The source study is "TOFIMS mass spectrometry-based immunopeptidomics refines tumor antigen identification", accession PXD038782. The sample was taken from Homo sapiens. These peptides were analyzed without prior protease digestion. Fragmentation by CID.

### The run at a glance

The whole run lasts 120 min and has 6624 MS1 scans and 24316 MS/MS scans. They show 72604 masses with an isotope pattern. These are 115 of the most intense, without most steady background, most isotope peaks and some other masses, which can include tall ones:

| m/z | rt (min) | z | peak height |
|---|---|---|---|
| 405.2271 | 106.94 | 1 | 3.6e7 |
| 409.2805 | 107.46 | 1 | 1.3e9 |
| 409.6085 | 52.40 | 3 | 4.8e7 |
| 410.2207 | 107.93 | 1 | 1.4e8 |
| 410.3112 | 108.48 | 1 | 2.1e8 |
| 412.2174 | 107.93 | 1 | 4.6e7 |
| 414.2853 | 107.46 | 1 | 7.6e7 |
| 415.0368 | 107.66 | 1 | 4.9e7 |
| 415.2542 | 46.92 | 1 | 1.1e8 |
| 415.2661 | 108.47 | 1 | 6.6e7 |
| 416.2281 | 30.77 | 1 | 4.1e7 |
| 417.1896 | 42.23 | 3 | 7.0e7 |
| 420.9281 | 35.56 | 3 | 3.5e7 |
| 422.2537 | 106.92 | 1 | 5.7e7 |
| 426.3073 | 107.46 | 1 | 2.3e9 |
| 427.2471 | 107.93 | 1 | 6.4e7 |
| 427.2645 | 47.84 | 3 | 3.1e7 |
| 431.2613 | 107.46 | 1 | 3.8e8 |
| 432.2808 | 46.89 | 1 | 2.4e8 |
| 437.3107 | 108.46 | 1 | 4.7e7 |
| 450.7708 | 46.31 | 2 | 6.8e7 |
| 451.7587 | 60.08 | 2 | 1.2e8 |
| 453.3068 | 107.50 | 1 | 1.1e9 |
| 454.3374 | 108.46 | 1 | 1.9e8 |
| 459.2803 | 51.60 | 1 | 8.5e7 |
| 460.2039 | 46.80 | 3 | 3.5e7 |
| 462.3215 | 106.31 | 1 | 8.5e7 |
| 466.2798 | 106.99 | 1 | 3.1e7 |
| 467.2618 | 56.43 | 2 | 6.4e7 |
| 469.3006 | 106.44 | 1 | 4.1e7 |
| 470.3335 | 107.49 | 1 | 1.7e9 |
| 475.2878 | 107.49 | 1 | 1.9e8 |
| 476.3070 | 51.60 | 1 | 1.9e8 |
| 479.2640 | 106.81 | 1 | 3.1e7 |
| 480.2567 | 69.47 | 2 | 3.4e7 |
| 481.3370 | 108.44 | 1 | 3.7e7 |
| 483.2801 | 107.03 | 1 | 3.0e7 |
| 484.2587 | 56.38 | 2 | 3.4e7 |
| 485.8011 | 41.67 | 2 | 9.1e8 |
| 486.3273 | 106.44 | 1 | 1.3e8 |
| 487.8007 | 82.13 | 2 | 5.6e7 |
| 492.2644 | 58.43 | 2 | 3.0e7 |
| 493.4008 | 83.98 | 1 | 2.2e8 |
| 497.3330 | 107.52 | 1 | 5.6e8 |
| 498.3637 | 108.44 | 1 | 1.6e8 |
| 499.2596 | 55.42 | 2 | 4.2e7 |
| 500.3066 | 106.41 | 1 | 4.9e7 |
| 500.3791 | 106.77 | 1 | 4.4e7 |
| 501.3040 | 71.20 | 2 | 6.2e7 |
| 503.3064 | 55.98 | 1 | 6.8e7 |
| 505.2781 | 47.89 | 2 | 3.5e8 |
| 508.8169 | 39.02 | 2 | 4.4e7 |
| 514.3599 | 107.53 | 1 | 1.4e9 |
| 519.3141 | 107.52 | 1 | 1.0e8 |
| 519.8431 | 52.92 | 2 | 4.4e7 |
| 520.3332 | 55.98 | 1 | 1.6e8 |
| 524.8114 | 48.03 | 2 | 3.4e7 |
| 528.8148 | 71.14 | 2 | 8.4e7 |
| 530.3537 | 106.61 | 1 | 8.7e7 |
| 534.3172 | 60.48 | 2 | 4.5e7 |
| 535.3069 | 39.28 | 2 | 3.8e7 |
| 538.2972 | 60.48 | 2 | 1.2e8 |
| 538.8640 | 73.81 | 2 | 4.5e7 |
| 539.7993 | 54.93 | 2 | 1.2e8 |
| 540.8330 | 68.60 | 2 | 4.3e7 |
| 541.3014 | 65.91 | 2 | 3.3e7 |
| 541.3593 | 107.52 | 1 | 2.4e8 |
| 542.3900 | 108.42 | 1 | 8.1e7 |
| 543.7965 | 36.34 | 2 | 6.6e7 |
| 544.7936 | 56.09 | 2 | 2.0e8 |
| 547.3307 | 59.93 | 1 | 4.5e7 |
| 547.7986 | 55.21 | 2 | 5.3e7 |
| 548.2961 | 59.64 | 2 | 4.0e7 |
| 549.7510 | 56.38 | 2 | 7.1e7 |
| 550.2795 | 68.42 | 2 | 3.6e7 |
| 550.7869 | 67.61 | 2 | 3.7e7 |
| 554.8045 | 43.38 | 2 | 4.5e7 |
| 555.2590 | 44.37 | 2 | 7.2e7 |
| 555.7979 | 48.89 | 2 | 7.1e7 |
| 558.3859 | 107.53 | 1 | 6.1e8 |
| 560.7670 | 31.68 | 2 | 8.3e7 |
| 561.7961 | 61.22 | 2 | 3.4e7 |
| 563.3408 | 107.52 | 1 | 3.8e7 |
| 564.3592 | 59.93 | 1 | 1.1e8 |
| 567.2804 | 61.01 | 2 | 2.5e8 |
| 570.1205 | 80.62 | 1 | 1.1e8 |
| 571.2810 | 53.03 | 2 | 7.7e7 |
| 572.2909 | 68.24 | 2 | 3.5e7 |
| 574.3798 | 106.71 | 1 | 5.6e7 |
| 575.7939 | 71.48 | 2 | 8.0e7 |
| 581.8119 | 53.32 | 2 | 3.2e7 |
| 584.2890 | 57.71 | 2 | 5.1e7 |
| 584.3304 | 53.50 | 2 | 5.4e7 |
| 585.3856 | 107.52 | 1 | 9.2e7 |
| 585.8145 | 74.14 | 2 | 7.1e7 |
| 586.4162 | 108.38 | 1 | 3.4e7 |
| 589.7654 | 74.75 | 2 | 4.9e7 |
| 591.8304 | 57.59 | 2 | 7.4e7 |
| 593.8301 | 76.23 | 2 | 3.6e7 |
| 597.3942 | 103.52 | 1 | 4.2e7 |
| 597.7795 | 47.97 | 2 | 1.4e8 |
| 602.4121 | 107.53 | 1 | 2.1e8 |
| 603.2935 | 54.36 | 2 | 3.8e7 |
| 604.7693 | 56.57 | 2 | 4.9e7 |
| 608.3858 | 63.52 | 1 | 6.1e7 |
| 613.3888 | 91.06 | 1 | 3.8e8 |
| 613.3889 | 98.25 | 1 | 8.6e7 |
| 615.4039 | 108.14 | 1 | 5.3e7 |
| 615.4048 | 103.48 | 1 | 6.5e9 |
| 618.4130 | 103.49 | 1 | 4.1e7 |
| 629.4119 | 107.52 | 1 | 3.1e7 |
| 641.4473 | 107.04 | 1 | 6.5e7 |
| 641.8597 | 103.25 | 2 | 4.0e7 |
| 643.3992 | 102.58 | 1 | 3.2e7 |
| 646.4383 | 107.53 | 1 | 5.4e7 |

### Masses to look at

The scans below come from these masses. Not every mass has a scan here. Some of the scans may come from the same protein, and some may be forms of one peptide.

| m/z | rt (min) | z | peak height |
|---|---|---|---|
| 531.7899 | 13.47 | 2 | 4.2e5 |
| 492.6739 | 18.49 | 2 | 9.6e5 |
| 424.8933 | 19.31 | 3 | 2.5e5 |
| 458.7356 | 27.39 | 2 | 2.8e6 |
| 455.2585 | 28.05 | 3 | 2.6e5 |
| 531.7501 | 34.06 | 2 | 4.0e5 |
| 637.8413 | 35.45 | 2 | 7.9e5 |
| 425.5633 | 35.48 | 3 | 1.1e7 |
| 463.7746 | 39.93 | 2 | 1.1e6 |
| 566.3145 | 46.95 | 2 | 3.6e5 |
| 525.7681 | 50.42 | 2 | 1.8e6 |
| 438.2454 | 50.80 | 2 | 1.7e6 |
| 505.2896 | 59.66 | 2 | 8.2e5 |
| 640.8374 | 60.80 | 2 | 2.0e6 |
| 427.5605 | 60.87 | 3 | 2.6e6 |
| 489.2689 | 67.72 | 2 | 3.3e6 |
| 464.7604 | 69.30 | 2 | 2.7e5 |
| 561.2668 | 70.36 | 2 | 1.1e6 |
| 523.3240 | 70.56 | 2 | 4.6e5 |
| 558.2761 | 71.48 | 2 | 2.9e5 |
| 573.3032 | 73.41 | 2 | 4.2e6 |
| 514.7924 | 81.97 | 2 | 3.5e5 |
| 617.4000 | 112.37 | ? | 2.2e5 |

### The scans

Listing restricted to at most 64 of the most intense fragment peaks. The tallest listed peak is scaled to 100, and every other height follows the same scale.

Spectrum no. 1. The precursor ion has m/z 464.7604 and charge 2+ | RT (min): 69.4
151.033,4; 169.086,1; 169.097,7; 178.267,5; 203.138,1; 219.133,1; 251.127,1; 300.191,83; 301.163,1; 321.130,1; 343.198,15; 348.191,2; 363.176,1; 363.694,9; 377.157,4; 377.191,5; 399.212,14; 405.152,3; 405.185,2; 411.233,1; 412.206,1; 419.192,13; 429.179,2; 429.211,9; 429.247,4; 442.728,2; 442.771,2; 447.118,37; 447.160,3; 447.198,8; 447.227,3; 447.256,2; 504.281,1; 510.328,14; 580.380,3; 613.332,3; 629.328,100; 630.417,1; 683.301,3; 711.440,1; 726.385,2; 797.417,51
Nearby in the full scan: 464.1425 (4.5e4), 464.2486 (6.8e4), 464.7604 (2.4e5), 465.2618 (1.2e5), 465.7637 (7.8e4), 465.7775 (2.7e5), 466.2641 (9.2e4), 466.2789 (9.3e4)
Ion assignments:
m/z 169.097: internal PA
m/z 203.138: y2
m/z 300.191: y3
m/z 419.192: b4
m/z 429.211: internal PAYP
m/z 510.328: y5
m/z 629.328: b6
m/z 726.385: b7
m/z 797.417: b8
Candidate: SPAYPIPAL 85% / other 15%
Source protein: Hairy/enhancer-of-split related with YRPW motif-like protein (HEYL, Q9NQ87)

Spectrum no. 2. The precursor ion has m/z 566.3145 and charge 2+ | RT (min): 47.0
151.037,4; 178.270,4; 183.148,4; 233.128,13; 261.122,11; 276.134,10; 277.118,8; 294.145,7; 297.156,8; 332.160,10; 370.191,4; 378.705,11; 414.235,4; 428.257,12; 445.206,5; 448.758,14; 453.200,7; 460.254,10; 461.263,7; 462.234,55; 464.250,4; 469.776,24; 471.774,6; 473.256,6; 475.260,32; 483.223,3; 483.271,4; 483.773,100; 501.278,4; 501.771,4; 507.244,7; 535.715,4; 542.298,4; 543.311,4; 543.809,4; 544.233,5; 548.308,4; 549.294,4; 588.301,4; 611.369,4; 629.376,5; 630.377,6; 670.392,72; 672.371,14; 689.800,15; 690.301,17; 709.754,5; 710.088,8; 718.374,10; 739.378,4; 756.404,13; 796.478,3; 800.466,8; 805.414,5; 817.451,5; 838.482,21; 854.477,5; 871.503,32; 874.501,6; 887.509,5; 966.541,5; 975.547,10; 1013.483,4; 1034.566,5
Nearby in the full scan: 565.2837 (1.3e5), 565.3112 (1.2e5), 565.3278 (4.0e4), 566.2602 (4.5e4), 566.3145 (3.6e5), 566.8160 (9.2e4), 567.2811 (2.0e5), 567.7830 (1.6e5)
Ion assignments:
m/z 233.128: a2
m/z 261.122: b2
m/z 276.134: y2-H2O
m/z 277.118: y2-NH3
m/z 294.145: y2
m/z 297.156: internal PAQ
m/z 332.160: b3
m/z 445.206: y4-NH3
m/z 460.254: b4
m/z 462.234: y4
m/z 475.260: b9-NH3++
m/z 483.773: b9++
m/z 670.392: b6
m/z 672.371: y6
m/z 800.466: y7
m/z 838.482: b8
m/z 854.477: y8-NH3
m/z 871.503: y8
m/z 966.541: b9
m/z 1034.566: y9
Candidate: PYAKPIPAQF 99%
Source protein: pre-mRNA 3' end processing protein WDR33 (WDR33, Q9C0J8)

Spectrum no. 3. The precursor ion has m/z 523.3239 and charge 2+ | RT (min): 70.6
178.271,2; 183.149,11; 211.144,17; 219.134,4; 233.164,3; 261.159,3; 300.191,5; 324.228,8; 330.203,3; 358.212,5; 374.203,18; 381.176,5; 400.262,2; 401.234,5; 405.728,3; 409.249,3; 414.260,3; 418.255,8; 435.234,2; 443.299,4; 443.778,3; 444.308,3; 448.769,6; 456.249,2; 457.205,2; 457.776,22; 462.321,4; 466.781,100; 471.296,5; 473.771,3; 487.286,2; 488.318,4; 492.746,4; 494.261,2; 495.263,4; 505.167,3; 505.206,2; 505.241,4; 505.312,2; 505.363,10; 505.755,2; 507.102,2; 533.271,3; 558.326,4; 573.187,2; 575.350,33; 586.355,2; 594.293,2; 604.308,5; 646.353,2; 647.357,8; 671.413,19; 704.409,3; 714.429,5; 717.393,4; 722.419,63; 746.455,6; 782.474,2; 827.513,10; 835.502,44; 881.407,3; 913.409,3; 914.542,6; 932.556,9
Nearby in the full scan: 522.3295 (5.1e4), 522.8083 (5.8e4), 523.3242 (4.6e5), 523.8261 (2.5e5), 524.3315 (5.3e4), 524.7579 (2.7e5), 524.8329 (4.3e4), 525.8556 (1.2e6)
Ion assignments:
m/z 183.149: a2
m/z 211.144: b2
m/z 219.134: y2
m/z 233.164: internal IF-CO
m/z 261.159: internal IF
m/z 324.228: b3
m/z 358.212: internal PIF
m/z 409.249: y7-H2O++
m/z 414.260: b7++
m/z 418.255: y7++
m/z 443.299: a4
m/z 448.769: b8-H2O++
m/z 457.776: b8++
m/z 466.781: y8++
m/z 471.296: b4
m/z 488.318: y4
m/z 558.326: b5
m/z 575.350: y5
m/z 704.409: y6-H2O
m/z 714.429: b6
m/z 722.419: y6
m/z 827.513: b7
m/z 835.502: y7
m/z 914.542: b8
m/z 932.556: y8
Candidate: LPIFSRLSI 99%
Source protein: mRNA decay activator protein ZFP36L1 (ZFP36L1, Q07352) (or a close relative)

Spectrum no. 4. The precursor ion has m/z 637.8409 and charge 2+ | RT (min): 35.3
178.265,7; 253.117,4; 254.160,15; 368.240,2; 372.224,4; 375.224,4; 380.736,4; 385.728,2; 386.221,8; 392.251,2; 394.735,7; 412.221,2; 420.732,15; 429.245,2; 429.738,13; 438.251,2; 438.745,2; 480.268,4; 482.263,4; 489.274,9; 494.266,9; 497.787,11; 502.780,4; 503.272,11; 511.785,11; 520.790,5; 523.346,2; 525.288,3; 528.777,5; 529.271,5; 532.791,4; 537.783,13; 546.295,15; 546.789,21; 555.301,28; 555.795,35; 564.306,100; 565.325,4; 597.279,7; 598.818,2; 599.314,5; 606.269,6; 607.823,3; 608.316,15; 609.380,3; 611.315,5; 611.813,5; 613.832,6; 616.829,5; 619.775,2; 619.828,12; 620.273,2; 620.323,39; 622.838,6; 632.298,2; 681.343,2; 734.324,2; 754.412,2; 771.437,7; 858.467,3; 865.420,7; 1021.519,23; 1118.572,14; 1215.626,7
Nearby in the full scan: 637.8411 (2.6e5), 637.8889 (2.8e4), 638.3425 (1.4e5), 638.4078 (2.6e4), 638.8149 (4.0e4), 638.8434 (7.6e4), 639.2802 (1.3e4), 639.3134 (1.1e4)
Ion assignments:
m/z 253.117: y2
m/z 254.160: b2
m/z 385.728: b6-H2O++
m/z 386.221: b6-NH3++
m/z 392.251: b3-H2O
m/z 394.735: b6++
m/z 429.245: b7-H2O++
m/z 429.738: b7-NH3++
m/z 438.251: b7++
m/z 502.780: b8-H2O++
m/z 503.272: b8-NH3++
m/z 511.785: b8++
m/z 523.346: b4
m/z 546.295: b9-H2O++
m/z 546.789: b9-NH3++
m/z 555.301: b9++
m/z 606.269: y5-H2O
m/z 734.324: y6-H2O
m/z 771.437: b6-NH3
m/z 858.467: b7-NH3
m/z 865.420: y7
m/z 1021.519: y8
m/z 1118.572: y9
Candidate: RPRLQHSFSF 99%
Source protein: mRNA decay activator protein ZFP36L1 (ZFP36L1, Q07352)

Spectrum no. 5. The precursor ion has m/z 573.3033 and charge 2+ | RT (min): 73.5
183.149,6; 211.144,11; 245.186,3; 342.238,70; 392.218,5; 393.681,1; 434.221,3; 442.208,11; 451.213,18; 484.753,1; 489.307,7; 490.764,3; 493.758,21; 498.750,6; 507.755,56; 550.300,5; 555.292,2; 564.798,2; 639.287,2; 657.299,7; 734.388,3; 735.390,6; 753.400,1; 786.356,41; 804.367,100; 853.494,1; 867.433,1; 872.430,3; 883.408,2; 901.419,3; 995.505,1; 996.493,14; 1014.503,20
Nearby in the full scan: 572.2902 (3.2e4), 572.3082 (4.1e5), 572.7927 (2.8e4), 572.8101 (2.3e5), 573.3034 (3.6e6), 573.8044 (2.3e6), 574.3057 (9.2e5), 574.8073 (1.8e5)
Ion assignments:
m/z 183.149: internal PL-CO
m/z 211.144: internal PL
m/z 245.186: y2
m/z 342.238: y3
m/z 393.681: b6-H2O++
m/z 442.208: b7-H2O++
m/z 451.213: b7++
m/z 489.307: y4
m/z 498.750: b8-H2O++
m/z 507.755: b8++
m/z 639.287: b5-H2O
m/z 657.299: b5
m/z 786.356: b6-H2O
m/z 804.367: b6
m/z 853.494: y7
m/z 883.408: b7-H2O
m/z 901.419: b7
m/z 996.493: b8-H2O
m/z 1014.503: b8
Candidate: EYNHIFPLL 99%
Source protein: Phenylalanine-4-hydroxylase (PAH, P00439)

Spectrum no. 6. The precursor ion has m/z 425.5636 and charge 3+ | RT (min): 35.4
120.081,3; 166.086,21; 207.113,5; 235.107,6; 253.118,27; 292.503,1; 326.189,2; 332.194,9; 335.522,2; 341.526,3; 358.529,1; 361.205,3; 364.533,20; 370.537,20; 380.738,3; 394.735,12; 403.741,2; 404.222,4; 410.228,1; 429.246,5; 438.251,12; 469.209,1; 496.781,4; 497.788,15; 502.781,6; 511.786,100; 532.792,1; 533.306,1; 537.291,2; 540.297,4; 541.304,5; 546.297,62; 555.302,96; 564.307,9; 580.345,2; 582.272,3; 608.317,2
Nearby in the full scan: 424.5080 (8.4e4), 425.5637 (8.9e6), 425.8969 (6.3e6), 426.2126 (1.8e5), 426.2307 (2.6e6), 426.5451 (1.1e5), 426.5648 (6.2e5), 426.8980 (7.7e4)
The same neutral mass as scan 4, in a different charge state and at about the same time. Shared peaks include scan 4's b6++, b7++, b8++, b9++ and y2.
Ion assignments:
m/z 120.081: Imm-F
m/z 166.086: y1
m/z 235.107: y2-H2O
m/z 253.118: y2
m/z 394.735: b6++
m/z 429.246: b7-H2O++
m/z 438.251: b7++
m/z 469.209: y4-H2O
m/z 502.781: b8-H2O++
m/z 511.786: b8++
m/z 546.297: b9-H2O++
m/z 555.302: b9++
Candidate: RPRLQHSFSF 90%
Source protein: mRNA decay activator protein ZFP36L1 (ZFP36L1, Q07352)

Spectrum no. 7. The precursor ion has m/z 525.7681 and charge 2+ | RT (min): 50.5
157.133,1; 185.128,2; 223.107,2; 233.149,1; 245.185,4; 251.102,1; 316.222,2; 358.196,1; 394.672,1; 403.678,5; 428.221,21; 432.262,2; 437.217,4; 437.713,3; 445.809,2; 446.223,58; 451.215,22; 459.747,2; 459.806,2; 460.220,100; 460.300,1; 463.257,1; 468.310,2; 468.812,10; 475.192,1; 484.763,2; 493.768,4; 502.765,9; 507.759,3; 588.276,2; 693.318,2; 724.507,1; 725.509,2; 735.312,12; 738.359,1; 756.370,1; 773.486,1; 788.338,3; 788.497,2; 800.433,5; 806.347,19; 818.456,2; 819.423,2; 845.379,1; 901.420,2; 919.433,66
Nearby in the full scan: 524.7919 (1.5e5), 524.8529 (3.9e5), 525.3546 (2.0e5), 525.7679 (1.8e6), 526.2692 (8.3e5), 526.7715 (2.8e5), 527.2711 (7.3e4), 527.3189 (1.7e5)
Ion assignments:
m/z 157.133: internal AL-CO
m/z 185.128: internal AL
m/z 223.107: a2
m/z 245.185: y2
m/z 251.102: b2
m/z 316.222: y3
m/z 394.672: b7-H2O++
m/z 403.678: b7++
m/z 451.215: b8-H2O++
m/z 460.220: b8++
m/z 463.257: y4
m/z 475.192: b4
m/z 493.768: precursor-CH4SO++
m/z 588.276: b5
m/z 735.312: b6
m/z 788.338: b7-H2O
m/z 800.433: y7
m/z 806.347: b7
m/z 901.420: b8-H2O
m/z 919.433: b8
Candidate: SYSHIM(+15.99)ALI 99%
Source protein: Farnesyl pyrophosphate synthase (FDPS, P14324)

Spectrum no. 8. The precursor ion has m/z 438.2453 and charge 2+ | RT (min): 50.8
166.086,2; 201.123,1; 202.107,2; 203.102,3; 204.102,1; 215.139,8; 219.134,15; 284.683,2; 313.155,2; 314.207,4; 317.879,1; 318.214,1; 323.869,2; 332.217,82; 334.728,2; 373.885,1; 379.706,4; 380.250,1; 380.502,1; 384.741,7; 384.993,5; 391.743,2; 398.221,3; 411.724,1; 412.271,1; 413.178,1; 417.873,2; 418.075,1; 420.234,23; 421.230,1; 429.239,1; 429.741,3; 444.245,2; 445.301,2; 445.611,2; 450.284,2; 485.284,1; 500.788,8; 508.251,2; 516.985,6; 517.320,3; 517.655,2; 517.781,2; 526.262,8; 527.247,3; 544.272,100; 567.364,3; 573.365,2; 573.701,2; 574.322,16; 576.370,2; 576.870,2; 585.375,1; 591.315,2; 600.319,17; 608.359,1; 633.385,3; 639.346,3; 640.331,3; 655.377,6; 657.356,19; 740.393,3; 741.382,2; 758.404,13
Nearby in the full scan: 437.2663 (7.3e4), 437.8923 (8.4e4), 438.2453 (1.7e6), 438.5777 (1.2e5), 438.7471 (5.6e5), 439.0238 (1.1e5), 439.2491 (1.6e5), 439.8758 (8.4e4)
Ion assignments:
m/z 201.123: y2-H2O
m/z 203.102: b2
m/z 215.139: internal LT
m/z 219.134: y2
m/z 314.207: y3-H2O
m/z 332.217: y3
m/z 413.178: b5-H2O
m/z 429.239: precursor-H2O++
m/z 445.301: y4
m/z 526.262: b6-H2O
m/z 527.247: b6-NH3
m/z 544.272: b6
m/z 639.346: b7-H2O
m/z 640.331: b7-NH3
m/z 655.377: y7-H2O
m/z 657.356: b7
m/z 740.393: b8-H2O
m/z 741.382: b8-NH3
m/z 758.404: b8
Candidate: TTNGGILTV 99%
Source protein: UAP56-interacting factor (FYTTD1, Q96QD9)

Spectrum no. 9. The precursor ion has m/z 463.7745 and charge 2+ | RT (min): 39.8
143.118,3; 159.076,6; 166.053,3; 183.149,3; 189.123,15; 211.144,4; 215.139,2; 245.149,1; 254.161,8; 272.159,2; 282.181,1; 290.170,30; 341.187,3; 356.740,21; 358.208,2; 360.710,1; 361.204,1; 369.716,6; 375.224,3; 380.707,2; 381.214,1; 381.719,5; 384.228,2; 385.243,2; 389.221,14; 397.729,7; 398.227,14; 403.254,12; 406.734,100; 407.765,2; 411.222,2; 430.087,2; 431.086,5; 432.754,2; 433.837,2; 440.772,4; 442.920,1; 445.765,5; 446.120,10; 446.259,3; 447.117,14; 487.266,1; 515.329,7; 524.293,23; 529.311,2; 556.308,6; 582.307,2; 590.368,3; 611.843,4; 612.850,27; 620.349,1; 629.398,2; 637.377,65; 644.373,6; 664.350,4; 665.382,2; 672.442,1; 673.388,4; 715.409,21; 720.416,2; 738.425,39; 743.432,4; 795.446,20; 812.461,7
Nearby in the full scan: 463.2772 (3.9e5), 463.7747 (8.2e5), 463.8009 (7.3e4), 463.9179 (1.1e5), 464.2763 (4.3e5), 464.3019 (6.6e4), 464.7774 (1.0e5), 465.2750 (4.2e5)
Ion assignments:
m/z 159.076: internal TG
m/z 189.123: y2
m/z 215.139: internal IT
m/z 254.161: b2
m/z 272.159: y3-H2O
m/z 290.170: y3
m/z 360.710: b7-H2O++
m/z 361.204: b7-NH3++
m/z 369.716: b7++
m/z 385.243: y4-H2O
m/z 389.221: b8-H2O++
m/z 398.227: b8++
m/z 403.254: y4
m/z 524.293: b5
m/z 620.349: b6-NH3
m/z 637.377: b6
m/z 673.388: y7
m/z 720.416: b7-H2O
m/z 738.425: b7
m/z 795.446: b8
Candidate: RPNGVITGL 99%
Source protein: UAP56-interacting factor (FYTTD1, Q96QD9)
Another precursor seems to contribute: IPAEGRVAL, 2+, precursor 463.28. Ions: b2 211.144, b3 282.181, b4 411.222, y5 515.329, y6 644.373, y7 715.409, y8 812.461

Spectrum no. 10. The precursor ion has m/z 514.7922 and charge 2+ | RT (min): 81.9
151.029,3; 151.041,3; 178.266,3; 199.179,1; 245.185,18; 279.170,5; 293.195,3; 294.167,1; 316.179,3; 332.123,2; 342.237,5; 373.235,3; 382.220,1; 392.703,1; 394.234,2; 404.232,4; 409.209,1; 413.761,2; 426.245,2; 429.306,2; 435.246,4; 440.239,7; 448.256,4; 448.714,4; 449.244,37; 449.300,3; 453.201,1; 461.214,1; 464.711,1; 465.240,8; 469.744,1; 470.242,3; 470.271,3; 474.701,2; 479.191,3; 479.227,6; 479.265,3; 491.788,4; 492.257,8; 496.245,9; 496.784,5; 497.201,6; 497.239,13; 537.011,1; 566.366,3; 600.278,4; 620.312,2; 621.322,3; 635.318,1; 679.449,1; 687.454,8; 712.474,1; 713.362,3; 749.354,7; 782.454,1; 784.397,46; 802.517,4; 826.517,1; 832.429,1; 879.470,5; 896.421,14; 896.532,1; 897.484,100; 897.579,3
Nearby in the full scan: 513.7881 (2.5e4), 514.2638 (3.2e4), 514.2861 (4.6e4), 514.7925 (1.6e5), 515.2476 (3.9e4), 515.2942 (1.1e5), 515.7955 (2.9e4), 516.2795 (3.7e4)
Ion assignments:
m/z 245.185: y2
m/z 332.123: b3-H2O
m/z 392.703: b7++
m/z 413.761: y7++
m/z 429.306: y4
m/z 440.239: b8-H2O++
m/z 449.244: b8++
m/z 566.366: y5
m/z 600.278: b5
m/z 679.449: y6
m/z 713.362: b6
m/z 784.397: b7
m/z 826.517: y7
m/z 879.470: b8-H2O
m/z 897.484: b8
Candidate: DSFLHLAII 99%
Source protein: NF-kappa-B inhibitor alpha (NFKBIA, P25963)

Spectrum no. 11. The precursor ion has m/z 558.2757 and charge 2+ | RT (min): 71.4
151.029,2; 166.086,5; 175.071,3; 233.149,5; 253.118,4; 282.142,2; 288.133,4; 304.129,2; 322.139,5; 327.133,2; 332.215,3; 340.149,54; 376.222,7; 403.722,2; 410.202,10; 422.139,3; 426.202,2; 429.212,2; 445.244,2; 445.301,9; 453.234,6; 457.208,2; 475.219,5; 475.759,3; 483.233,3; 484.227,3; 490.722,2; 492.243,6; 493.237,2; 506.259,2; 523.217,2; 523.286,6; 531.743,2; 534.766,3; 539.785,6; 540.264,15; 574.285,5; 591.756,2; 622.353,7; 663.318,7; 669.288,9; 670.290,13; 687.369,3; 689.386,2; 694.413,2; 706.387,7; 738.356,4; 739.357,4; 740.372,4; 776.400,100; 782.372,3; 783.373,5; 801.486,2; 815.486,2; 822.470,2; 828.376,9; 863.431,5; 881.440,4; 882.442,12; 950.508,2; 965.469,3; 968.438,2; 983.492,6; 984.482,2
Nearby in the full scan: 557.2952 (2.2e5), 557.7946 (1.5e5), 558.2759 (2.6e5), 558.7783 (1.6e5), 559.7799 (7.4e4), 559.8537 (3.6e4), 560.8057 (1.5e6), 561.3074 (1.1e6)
Ion assignments:
m/z 166.086: y1
m/z 175.071: internal SS
m/z 253.118: y2
m/z 322.139: y3-H2O
m/z 340.149: y3
m/z 422.139: b3
m/z 453.234: y4
m/z 663.318: b5
m/z 694.413: y6
m/z 776.400: b6
m/z 863.431: b7
Candidate: (-17.03)-QYM(+15.99)KIISSF 99%
Source protein: Heat shock 70 kDa protein 4 (HSPA4, P34932)
Another precursor seems to contribute: YYVGGEIVTI, 2+, precursor 557.29. Ions: y2 233.149, b2 327.133, y3 332.215, b3 426.202, y4 445.301, b6 669.288, b7 782.372, b8 881.440

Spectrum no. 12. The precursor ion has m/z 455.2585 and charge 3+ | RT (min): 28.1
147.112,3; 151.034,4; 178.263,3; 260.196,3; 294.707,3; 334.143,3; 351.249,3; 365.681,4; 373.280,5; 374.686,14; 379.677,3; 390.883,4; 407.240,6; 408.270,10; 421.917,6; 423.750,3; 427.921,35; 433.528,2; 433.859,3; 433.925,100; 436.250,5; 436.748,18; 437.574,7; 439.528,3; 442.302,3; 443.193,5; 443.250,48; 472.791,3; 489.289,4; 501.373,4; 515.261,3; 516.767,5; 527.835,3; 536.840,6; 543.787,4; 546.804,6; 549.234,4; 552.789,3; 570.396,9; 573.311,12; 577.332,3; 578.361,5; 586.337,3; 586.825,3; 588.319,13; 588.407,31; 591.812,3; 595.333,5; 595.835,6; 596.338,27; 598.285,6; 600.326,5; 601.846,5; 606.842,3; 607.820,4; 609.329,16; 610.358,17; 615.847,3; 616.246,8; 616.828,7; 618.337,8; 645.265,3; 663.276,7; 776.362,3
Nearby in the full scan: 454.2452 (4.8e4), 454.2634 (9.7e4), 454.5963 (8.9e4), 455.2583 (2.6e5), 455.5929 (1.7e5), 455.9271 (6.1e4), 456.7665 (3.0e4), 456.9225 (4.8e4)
Ion assignments:
m/z 147.112: y1
m/z 260.196: y2
m/z 294.707: y5++
m/z 351.249: y6++
m/z 373.280: y3
m/z 379.677: b7-H2O++
m/z 407.240: y10+++
m/z 408.270: y7++
m/z 433.925: precursor-CH4SO+++
m/z 436.250: y11+++
m/z 442.302: internal ISKL
m/z 472.791: y8++
m/z 501.373: y4
m/z 527.835: y9-H2O++
m/z 536.840: y9++
m/z 543.787: b10-H2O++
m/z 549.234: b5
m/z 552.789: b10++
m/z 570.396: y5-H2O
m/z 578.361: y10-CH4SO++
m/z 588.407: y5
m/z 600.326: b11-H2O++
m/z 601.846: y10-NH3++
m/z 609.329: b11++
m/z 610.358: y10++
m/z 645.265: b6-H2O
m/z 663.276: b6
m/z 776.362: b7
Candidate: GSM(+15.99)KENISKLLK 99%
Source protein: Enhancer of mRNA-decapping protein 4 (EDC4, Q6P2E9)

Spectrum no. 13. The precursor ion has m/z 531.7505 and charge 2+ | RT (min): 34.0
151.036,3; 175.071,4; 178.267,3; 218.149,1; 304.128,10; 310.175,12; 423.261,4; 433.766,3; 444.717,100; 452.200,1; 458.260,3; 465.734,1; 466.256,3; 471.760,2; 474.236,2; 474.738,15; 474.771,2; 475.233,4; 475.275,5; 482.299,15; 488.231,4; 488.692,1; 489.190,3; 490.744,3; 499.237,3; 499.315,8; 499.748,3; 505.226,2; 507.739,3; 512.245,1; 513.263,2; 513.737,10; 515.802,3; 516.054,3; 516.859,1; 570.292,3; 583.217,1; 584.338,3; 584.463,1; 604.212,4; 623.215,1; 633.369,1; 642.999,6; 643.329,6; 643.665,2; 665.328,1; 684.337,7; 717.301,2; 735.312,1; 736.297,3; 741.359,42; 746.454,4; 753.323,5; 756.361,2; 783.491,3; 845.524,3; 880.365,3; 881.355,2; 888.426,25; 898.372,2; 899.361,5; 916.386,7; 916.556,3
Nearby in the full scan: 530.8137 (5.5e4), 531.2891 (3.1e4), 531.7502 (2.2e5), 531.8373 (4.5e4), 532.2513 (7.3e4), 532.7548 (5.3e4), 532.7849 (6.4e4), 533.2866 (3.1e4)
Ion assignments:
m/z 175.071: b2
m/z 304.128: b3-H2O
m/z 310.175: y2
m/z 423.261: y3
m/z 444.717: y7++
m/z 488.231: y8++
m/z 499.748: precursor-CH4SO++
m/z 570.292: y4
m/z 623.215: b6-NH3
m/z 684.337: y5
m/z 735.312: b7-H2O
m/z 736.297: b7-NH3
m/z 741.359: y6
m/z 753.323: b7
m/z 888.426: y7
m/z 898.372: b8-H2O
m/z 899.361: b8-NH3
m/z 916.386: b8
Candidate: SSFGNM(+15.99)IYK 99%
Source protein: Pantothenate kinase 3 (PANK3, Q9H999)

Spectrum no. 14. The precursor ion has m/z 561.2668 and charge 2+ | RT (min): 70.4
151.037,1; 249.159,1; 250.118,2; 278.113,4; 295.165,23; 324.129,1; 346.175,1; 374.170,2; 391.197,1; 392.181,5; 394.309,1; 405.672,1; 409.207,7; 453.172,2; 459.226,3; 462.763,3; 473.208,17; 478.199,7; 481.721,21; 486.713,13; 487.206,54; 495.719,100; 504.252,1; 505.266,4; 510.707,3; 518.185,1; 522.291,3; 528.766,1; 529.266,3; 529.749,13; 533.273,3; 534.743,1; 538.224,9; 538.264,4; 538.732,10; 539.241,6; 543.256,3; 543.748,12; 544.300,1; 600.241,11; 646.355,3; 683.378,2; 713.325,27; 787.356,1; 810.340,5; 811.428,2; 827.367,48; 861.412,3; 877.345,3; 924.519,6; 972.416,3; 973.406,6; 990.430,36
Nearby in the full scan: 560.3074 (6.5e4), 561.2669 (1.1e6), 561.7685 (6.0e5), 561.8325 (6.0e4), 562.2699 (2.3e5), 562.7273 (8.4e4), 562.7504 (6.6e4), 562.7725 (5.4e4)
Ion assignments:
m/z 250.118: internal NY-CO
m/z 278.113: internal NY
m/z 295.165: y2
m/z 324.129: b3
m/z 391.197: y3-H2O
m/z 392.181: y3-NH3
m/z 405.672: b7-NH3++
m/z 409.207: y3
m/z 453.172: b4
m/z 459.226: y7-H2O++
m/z 486.713: b8-H2O++
m/z 487.206: b8-NH3++
m/z 495.719: b8++
m/z 505.266: y4-NH3
m/z 522.291: y4
m/z 538.264: internal FLNY
m/z 600.241: b5
m/z 713.325: b6
m/z 810.340: b7-NH3
m/z 827.367: b7
m/z 972.416: b8-H2O
m/z 973.406: b8-NH3
m/z 990.430: b8
Candidate: DAHEFLNYL 99%
Source protein: Ubiquitin carboxyl-terminal hydrolase 12 (USP12, O75317) (or a close relative)

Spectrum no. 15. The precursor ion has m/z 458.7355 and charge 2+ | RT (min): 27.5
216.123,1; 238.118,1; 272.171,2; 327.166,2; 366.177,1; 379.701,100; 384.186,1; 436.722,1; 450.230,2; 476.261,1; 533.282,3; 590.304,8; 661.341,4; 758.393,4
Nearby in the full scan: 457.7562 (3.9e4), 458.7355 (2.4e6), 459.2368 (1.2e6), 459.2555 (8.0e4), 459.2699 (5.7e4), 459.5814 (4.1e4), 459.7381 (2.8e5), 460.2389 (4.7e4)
Ion assignments:
m/z 238.118: b3-H2O
m/z 272.171: y2
m/z 327.166: b4
m/z 366.177: b5-H2O
m/z 379.701: y8++
m/z 384.186: b5
m/z 476.261: y4
m/z 533.282: y5
m/z 590.304: y6
m/z 661.341: y7
m/z 758.393: y8
Candidate: GTPAGGGFPR 99%
Source protein: mRNA decay activator protein ZFP36L1 (ZFP36L1, Q07352)

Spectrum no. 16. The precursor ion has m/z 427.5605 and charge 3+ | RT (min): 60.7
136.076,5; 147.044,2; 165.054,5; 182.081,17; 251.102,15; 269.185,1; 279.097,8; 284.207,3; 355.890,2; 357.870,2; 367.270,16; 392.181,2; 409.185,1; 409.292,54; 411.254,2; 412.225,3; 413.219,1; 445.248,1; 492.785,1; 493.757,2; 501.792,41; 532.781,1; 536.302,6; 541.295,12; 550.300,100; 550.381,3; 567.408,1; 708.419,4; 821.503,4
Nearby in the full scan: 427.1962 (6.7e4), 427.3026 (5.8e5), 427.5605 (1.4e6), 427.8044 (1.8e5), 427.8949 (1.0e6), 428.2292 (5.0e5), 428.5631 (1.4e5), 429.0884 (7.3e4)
Ion assignments:
m/z 136.076: Imm-Y
m/z 182.081: y1
m/z 251.102: a2
m/z 279.097: b2
m/z 392.181: b3
m/z 412.225: b6++
m/z 445.248: y6++
m/z 493.757: b7++
m/z 501.792: y7++
m/z 541.295: b8-H2O++
m/z 550.300: b8++
Candidate: DYLKRFYLY 99%
Source protein: Matrilysin (MMP7, P09237)

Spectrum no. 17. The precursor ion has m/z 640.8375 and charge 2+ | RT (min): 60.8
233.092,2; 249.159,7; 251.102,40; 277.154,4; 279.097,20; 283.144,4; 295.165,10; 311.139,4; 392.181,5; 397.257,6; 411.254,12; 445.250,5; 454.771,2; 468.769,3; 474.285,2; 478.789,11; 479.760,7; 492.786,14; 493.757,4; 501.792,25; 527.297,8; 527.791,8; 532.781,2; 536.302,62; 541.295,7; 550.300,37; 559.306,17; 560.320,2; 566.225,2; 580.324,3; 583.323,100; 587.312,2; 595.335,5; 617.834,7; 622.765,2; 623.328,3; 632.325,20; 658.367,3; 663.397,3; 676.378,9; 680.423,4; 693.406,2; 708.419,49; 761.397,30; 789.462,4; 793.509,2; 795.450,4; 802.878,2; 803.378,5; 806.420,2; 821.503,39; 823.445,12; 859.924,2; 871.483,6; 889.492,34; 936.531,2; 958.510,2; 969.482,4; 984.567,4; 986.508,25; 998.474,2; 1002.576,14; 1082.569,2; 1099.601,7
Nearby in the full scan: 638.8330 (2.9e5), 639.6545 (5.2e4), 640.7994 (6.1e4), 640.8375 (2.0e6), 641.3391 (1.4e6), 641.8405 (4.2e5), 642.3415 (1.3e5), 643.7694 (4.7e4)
Same neutral mass as scan 16, in a different charge state and at about the same time. The peaks in common include scan 16's b2, b3, b7++, b8++, y6++ and y7++.
Ion assignments:
m/z 251.102: a2
m/z 277.154: y2-H2O
m/z 279.097: b2
m/z 283.144: internal FY-CO
m/z 295.165: y2
m/z 311.139: internal FY
m/z 392.181: b3
m/z 445.250: y6++
m/z 493.757: b7++
m/z 501.792: y7++
m/z 541.295: b8-H2O++
m/z 550.300: b8++
m/z 580.324: internal RFYL
m/z 583.323: y8++
m/z 595.335: internal KRFY
m/z 632.325: precursor-NH3++
m/z 658.367: b5-H2O
m/z 676.378: b5
m/z 761.397: y5
m/z 795.450: a6
m/z 806.420: b6-NH3
m/z 823.445: b6
m/z 889.492: y6
m/z 958.510: a7
m/z 969.482: b7-NH3
m/z 986.508: b7
m/z 1002.576: y7
m/z 1082.569: b8-NH3
m/z 1099.601: b8
Candidate: DYLKRFYLY 99%
Source protein: Matrilysin (MMP7, P09237)

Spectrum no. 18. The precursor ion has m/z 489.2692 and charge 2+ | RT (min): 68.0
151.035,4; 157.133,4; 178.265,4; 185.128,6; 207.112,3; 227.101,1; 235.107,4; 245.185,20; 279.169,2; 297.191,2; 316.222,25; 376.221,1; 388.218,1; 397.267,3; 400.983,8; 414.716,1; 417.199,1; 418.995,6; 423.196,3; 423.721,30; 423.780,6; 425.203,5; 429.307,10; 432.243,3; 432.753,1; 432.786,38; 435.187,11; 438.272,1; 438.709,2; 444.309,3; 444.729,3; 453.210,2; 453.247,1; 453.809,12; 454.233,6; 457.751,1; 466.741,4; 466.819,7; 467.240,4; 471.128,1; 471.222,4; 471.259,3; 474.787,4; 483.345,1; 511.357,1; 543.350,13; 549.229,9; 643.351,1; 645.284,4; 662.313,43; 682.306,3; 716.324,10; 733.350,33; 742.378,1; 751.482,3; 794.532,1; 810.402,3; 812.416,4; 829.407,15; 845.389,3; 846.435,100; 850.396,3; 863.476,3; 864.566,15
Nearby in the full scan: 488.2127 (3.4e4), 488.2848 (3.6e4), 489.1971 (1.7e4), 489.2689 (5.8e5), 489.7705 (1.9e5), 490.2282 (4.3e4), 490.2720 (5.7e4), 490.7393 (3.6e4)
Ion assignments:
m/z 157.133: internal IA-CO
m/z 185.128: internal IA
m/z 207.112: a2
m/z 235.107: b2
m/z 245.185: y2
m/z 316.222: y3
m/z 429.307: y4
m/z 435.187: b4
m/z 543.350: y5
m/z 549.229: b5
m/z 645.284: b6-NH3
m/z 662.313: b6
m/z 716.324: b7-NH3
m/z 733.350: b7
m/z 829.407: b8-NH3
m/z 846.435: b8
Candidate: AYAENIALL 98%
Source protein: Phosphoinositide 3-kinase regulatory subunit 4 (PIK3R4, Q99570)

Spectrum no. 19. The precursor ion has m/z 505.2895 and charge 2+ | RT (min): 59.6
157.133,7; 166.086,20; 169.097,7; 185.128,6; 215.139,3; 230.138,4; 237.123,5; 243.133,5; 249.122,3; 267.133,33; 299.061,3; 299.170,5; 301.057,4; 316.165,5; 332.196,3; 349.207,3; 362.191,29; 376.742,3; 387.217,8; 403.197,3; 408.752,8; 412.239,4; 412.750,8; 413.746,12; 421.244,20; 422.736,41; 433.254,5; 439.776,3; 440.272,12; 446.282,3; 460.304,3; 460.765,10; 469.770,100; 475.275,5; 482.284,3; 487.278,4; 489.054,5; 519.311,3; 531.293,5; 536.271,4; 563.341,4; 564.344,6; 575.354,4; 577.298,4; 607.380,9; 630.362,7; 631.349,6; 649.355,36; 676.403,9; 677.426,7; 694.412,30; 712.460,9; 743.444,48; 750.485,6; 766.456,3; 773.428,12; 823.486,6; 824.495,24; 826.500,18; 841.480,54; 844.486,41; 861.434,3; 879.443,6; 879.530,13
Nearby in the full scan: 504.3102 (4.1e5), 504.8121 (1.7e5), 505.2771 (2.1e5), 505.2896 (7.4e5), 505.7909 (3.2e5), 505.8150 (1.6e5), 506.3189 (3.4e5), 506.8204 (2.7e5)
Ion assignments:
m/z 166.086: y1
m/z 169.097: b2
m/z 215.139: internal LT
m/z 249.122: y2-H2O
m/z 267.133: y2
m/z 316.165: b3
m/z 403.197: b4
m/z 412.239: y7-H2O++
m/z 413.746: b8-H2O++
m/z 421.244: y7++
m/z 460.765: y8-H2O++
m/z 469.770: y8++
m/z 531.293: b5
m/z 607.380: y5
m/z 630.362: b6
m/z 676.403: y6-H2O
m/z 694.412: y6
m/z 743.444: b7
m/z 841.480: y7
m/z 844.486: b8
Candidate: APFSKVLTF 60% / APFSKVITF 35%
Leucine and isoleucine cannot be told apart here.
Source protein: Heat shock 70 kDa protein 4 (HSPA4, P34932) (or a close relative)
Another precursor seems to contribute: ALFLTLTTK, 2+, precursor 504.31. Ions: b2 185.128, b3 332.196, y3 349.207, y5 563.341, y7 823.486

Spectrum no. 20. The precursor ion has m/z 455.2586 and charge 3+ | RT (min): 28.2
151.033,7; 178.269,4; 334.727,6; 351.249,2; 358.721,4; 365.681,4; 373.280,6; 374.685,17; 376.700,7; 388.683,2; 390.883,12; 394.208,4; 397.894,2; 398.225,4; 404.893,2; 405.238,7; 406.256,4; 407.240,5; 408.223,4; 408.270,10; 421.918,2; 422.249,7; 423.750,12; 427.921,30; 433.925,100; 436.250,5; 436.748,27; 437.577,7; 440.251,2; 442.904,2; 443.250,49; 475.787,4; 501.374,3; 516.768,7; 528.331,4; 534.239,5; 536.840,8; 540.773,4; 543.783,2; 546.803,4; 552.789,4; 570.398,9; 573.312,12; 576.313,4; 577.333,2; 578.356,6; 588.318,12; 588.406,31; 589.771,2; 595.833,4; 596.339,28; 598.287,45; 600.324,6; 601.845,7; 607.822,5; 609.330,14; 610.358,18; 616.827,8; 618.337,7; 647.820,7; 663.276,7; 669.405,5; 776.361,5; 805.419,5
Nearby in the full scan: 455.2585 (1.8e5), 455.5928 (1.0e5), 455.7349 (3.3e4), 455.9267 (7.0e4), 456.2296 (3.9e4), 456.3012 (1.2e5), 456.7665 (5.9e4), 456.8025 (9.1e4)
Same precursor as scan 12 and at about the same time. Shared peaks include that scan's y4, y5, y6++, y7++, y9++, y10++, y10+++ and y11+++.
Ion assignments:
m/z 351.249: y6++
m/z 373.280: y3
m/z 388.683: b7++
m/z 407.240: y10+++
m/z 408.270: y7++
m/z 433.925: precursor-CH4SO+++
m/z 436.250: y11+++
m/z 501.374: y4
m/z 528.331: y9-NH3++
m/z 536.840: y9++
m/z 543.783: b10-H2O++
m/z 552.789: b10++
m/z 570.398: y5-H2O
m/z 578.356: y10-CH4SO++
m/z 588.406: y5
m/z 600.324: b11-H2O++
m/z 601.845: y10-NH3++
m/z 609.330: b11++
m/z 610.358: y10++
m/z 663.276: b6
m/z 776.361: b7
Candidate: GSM(+15.99)KENISKLLK 99%
Source protein: Enhancer of mRNA-decapping protein 4 (EDC4, Q6P2E9)

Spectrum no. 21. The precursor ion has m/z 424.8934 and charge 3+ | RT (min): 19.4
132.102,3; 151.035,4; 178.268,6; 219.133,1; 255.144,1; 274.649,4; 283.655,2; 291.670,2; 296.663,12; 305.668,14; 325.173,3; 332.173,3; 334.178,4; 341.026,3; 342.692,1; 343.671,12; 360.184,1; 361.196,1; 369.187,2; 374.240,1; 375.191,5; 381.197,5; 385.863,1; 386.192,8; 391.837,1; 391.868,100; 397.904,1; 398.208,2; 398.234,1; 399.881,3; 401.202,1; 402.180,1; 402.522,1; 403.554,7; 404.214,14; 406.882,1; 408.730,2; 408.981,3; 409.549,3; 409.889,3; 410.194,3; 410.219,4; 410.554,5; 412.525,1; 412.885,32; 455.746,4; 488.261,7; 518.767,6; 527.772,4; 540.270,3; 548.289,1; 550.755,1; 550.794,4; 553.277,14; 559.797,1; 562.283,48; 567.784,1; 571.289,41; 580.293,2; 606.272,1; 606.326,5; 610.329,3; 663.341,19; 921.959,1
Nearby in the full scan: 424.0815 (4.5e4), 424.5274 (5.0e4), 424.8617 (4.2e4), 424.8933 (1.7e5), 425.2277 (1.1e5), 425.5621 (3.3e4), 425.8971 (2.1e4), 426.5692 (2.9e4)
Ion assignments:
m/z 132.102: y1
m/z 219.133: y2
m/z 332.173: y7++
m/z 334.178: b3
m/z 518.767: b10-H2O++
m/z 527.772: b10++
m/z 562.283: b11-H2O++
m/z 571.289: b11++
m/z 606.326: y6
m/z 610.329: b5
m/z 663.341: y7
Candidate: YGIIYGMGAKSL 85% / other 15%
Source protein: DNA polymerase theta (POLQ, O75417)

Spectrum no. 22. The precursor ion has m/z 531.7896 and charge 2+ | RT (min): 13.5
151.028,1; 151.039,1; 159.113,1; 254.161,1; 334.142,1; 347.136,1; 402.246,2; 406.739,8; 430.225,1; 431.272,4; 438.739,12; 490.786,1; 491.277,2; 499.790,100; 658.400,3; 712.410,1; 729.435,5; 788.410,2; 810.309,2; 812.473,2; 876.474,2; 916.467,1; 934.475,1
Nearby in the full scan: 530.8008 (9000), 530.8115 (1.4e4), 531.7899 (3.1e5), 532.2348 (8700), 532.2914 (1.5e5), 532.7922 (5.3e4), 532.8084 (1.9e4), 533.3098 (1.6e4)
Ion assignments:
m/z 159.113: a2
m/z 334.142: b3
m/z 347.136: internal M(+15.99)AQ
m/z 406.739: y7-CH4SO++
m/z 430.225: y7-NH3++
m/z 431.272: y3
m/z 438.739: y7++
m/z 499.790: precursor-CH4SO++
m/z 658.400: y5
m/z 712.410: y6-NH3
m/z 729.435: y6
m/z 788.410: b7
m/z 812.473: y7-CH4SO
m/z 876.474: y7
m/z 916.467: b8
Candidate: SVM(+15.99)AQVRQK 99%
Source protein: Enhancer of mRNA-decapping protein 4 (EDC4, Q6P2E9)

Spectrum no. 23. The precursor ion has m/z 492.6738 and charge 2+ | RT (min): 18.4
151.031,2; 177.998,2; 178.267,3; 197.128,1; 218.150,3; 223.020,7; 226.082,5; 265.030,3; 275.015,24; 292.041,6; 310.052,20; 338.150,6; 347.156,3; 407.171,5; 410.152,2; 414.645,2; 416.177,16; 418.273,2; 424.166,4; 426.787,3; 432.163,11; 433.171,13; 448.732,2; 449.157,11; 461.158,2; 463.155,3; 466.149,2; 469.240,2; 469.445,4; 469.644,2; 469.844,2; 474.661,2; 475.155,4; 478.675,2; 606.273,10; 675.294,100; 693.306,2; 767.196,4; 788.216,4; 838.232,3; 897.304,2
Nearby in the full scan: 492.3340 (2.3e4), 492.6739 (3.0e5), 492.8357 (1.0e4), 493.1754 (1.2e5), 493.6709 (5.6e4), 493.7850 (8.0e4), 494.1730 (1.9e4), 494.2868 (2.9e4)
Ion assignments:
m/z 410.152: y4
m/z 449.157: y8++
m/z 838.232: b8
m/z 897.304: y8
Candidate: SDEENCGCK 65% / other 35%
Source protein: Atrial natriuretic peptide-converting enzyme (CORIN, Q9Y5Q5), if the peptide is right

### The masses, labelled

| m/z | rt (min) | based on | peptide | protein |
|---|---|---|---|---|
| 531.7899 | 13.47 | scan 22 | SVM(+15.99)AQVRQK | EDC4 |
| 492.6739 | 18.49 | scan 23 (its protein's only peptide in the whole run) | SDEENCGCK (uncertain) | CORIN, if the peptide is right (rests on one peptide) |
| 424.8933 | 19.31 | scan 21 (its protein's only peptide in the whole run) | YGIIYGMGAKSL | POLQ (rests on one peptide) |
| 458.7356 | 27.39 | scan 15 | GTPAGGGFPR | ZFP36L1 |
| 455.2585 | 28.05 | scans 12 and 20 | GSM(+15.99)KENISKLLK | EDC4 |
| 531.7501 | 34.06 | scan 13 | SSFGNM(+15.99)IYK | PANK3 |
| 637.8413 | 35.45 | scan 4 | RPRLQHSFSF | ZFP36L1 |
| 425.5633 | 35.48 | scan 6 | RPRLQHSFSF | ZFP36L1 |
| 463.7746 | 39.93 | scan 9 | RPNGVITGL | FYTTD1 |
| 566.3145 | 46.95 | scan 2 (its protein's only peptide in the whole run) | PYAKPIPAQF | WDR33 (rests on one peptide) |
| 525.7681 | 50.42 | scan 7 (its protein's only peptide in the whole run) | SYSHIM(+15.99)ALI | FDPS (rests on one peptide) |
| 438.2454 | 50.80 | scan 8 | TTNGGILTV | FYTTD1 |
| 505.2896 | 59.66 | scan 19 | APFSKVLTF (I or L uncertain) | HSPA4 (or a close relative) |
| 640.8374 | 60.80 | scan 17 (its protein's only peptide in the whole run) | DYLKRFYLY | MMP7 (rests on one peptide) |
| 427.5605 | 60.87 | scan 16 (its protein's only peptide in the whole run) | DYLKRFYLY | MMP7 (rests on one peptide) |
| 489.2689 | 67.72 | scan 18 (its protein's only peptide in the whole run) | AYAENIALL | PIK3R4 (rests on one peptide) |
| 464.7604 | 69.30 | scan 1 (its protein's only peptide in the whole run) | SPAYPIPAL | HEYL (rests on one peptide) |
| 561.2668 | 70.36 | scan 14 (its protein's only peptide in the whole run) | DAHEFLNYL | USP12 (or a close relative) (rests on one peptide) |
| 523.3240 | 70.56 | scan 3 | LPIFSRLSI | ZFP36L1 (or a close relative) |
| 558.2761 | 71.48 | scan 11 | (-17.03)-QYM(+15.99)KIISSF | HSPA4 |
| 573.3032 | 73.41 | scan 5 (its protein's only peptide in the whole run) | EYNHIFPLL | PAH (rests on one peptide) |
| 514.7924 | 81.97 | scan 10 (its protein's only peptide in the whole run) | DSFLHLAII | NFKBIA (rests on one peptide) |
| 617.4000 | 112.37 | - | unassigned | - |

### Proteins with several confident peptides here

- Scans 3, 4, 6 and 15: 3 peptides of mRNA decay activator protein ZFP36L1 (ZFP36L1, Q07352). These scans cover residues 42-51, 195-204 and 327-335 of its 338 residues. 1 of the peptides could also come from a close relative.
- Scans 8 and 9: 2 peptides of UAP56-interacting factor (FYTTD1, Q96QD9). These scans cover residues 97-105 and 224-232 of its 318 residues.
- Scans 11 and 19: 2 peptides of Heat shock 70 kDa protein 4 (HSPA4, P34932). These scans cover residues 426-434 and 708-716 of its 840 residues. 1 of the peptides could also come from a close relative.
- Scans 12, 20 and 22: 2 peptides of Enhancer of mRNA-decapping protein 4 (EDC4, Q6P2E9). These scans cover residues 1079-1090 and 1360-1368 of its 1401 residues.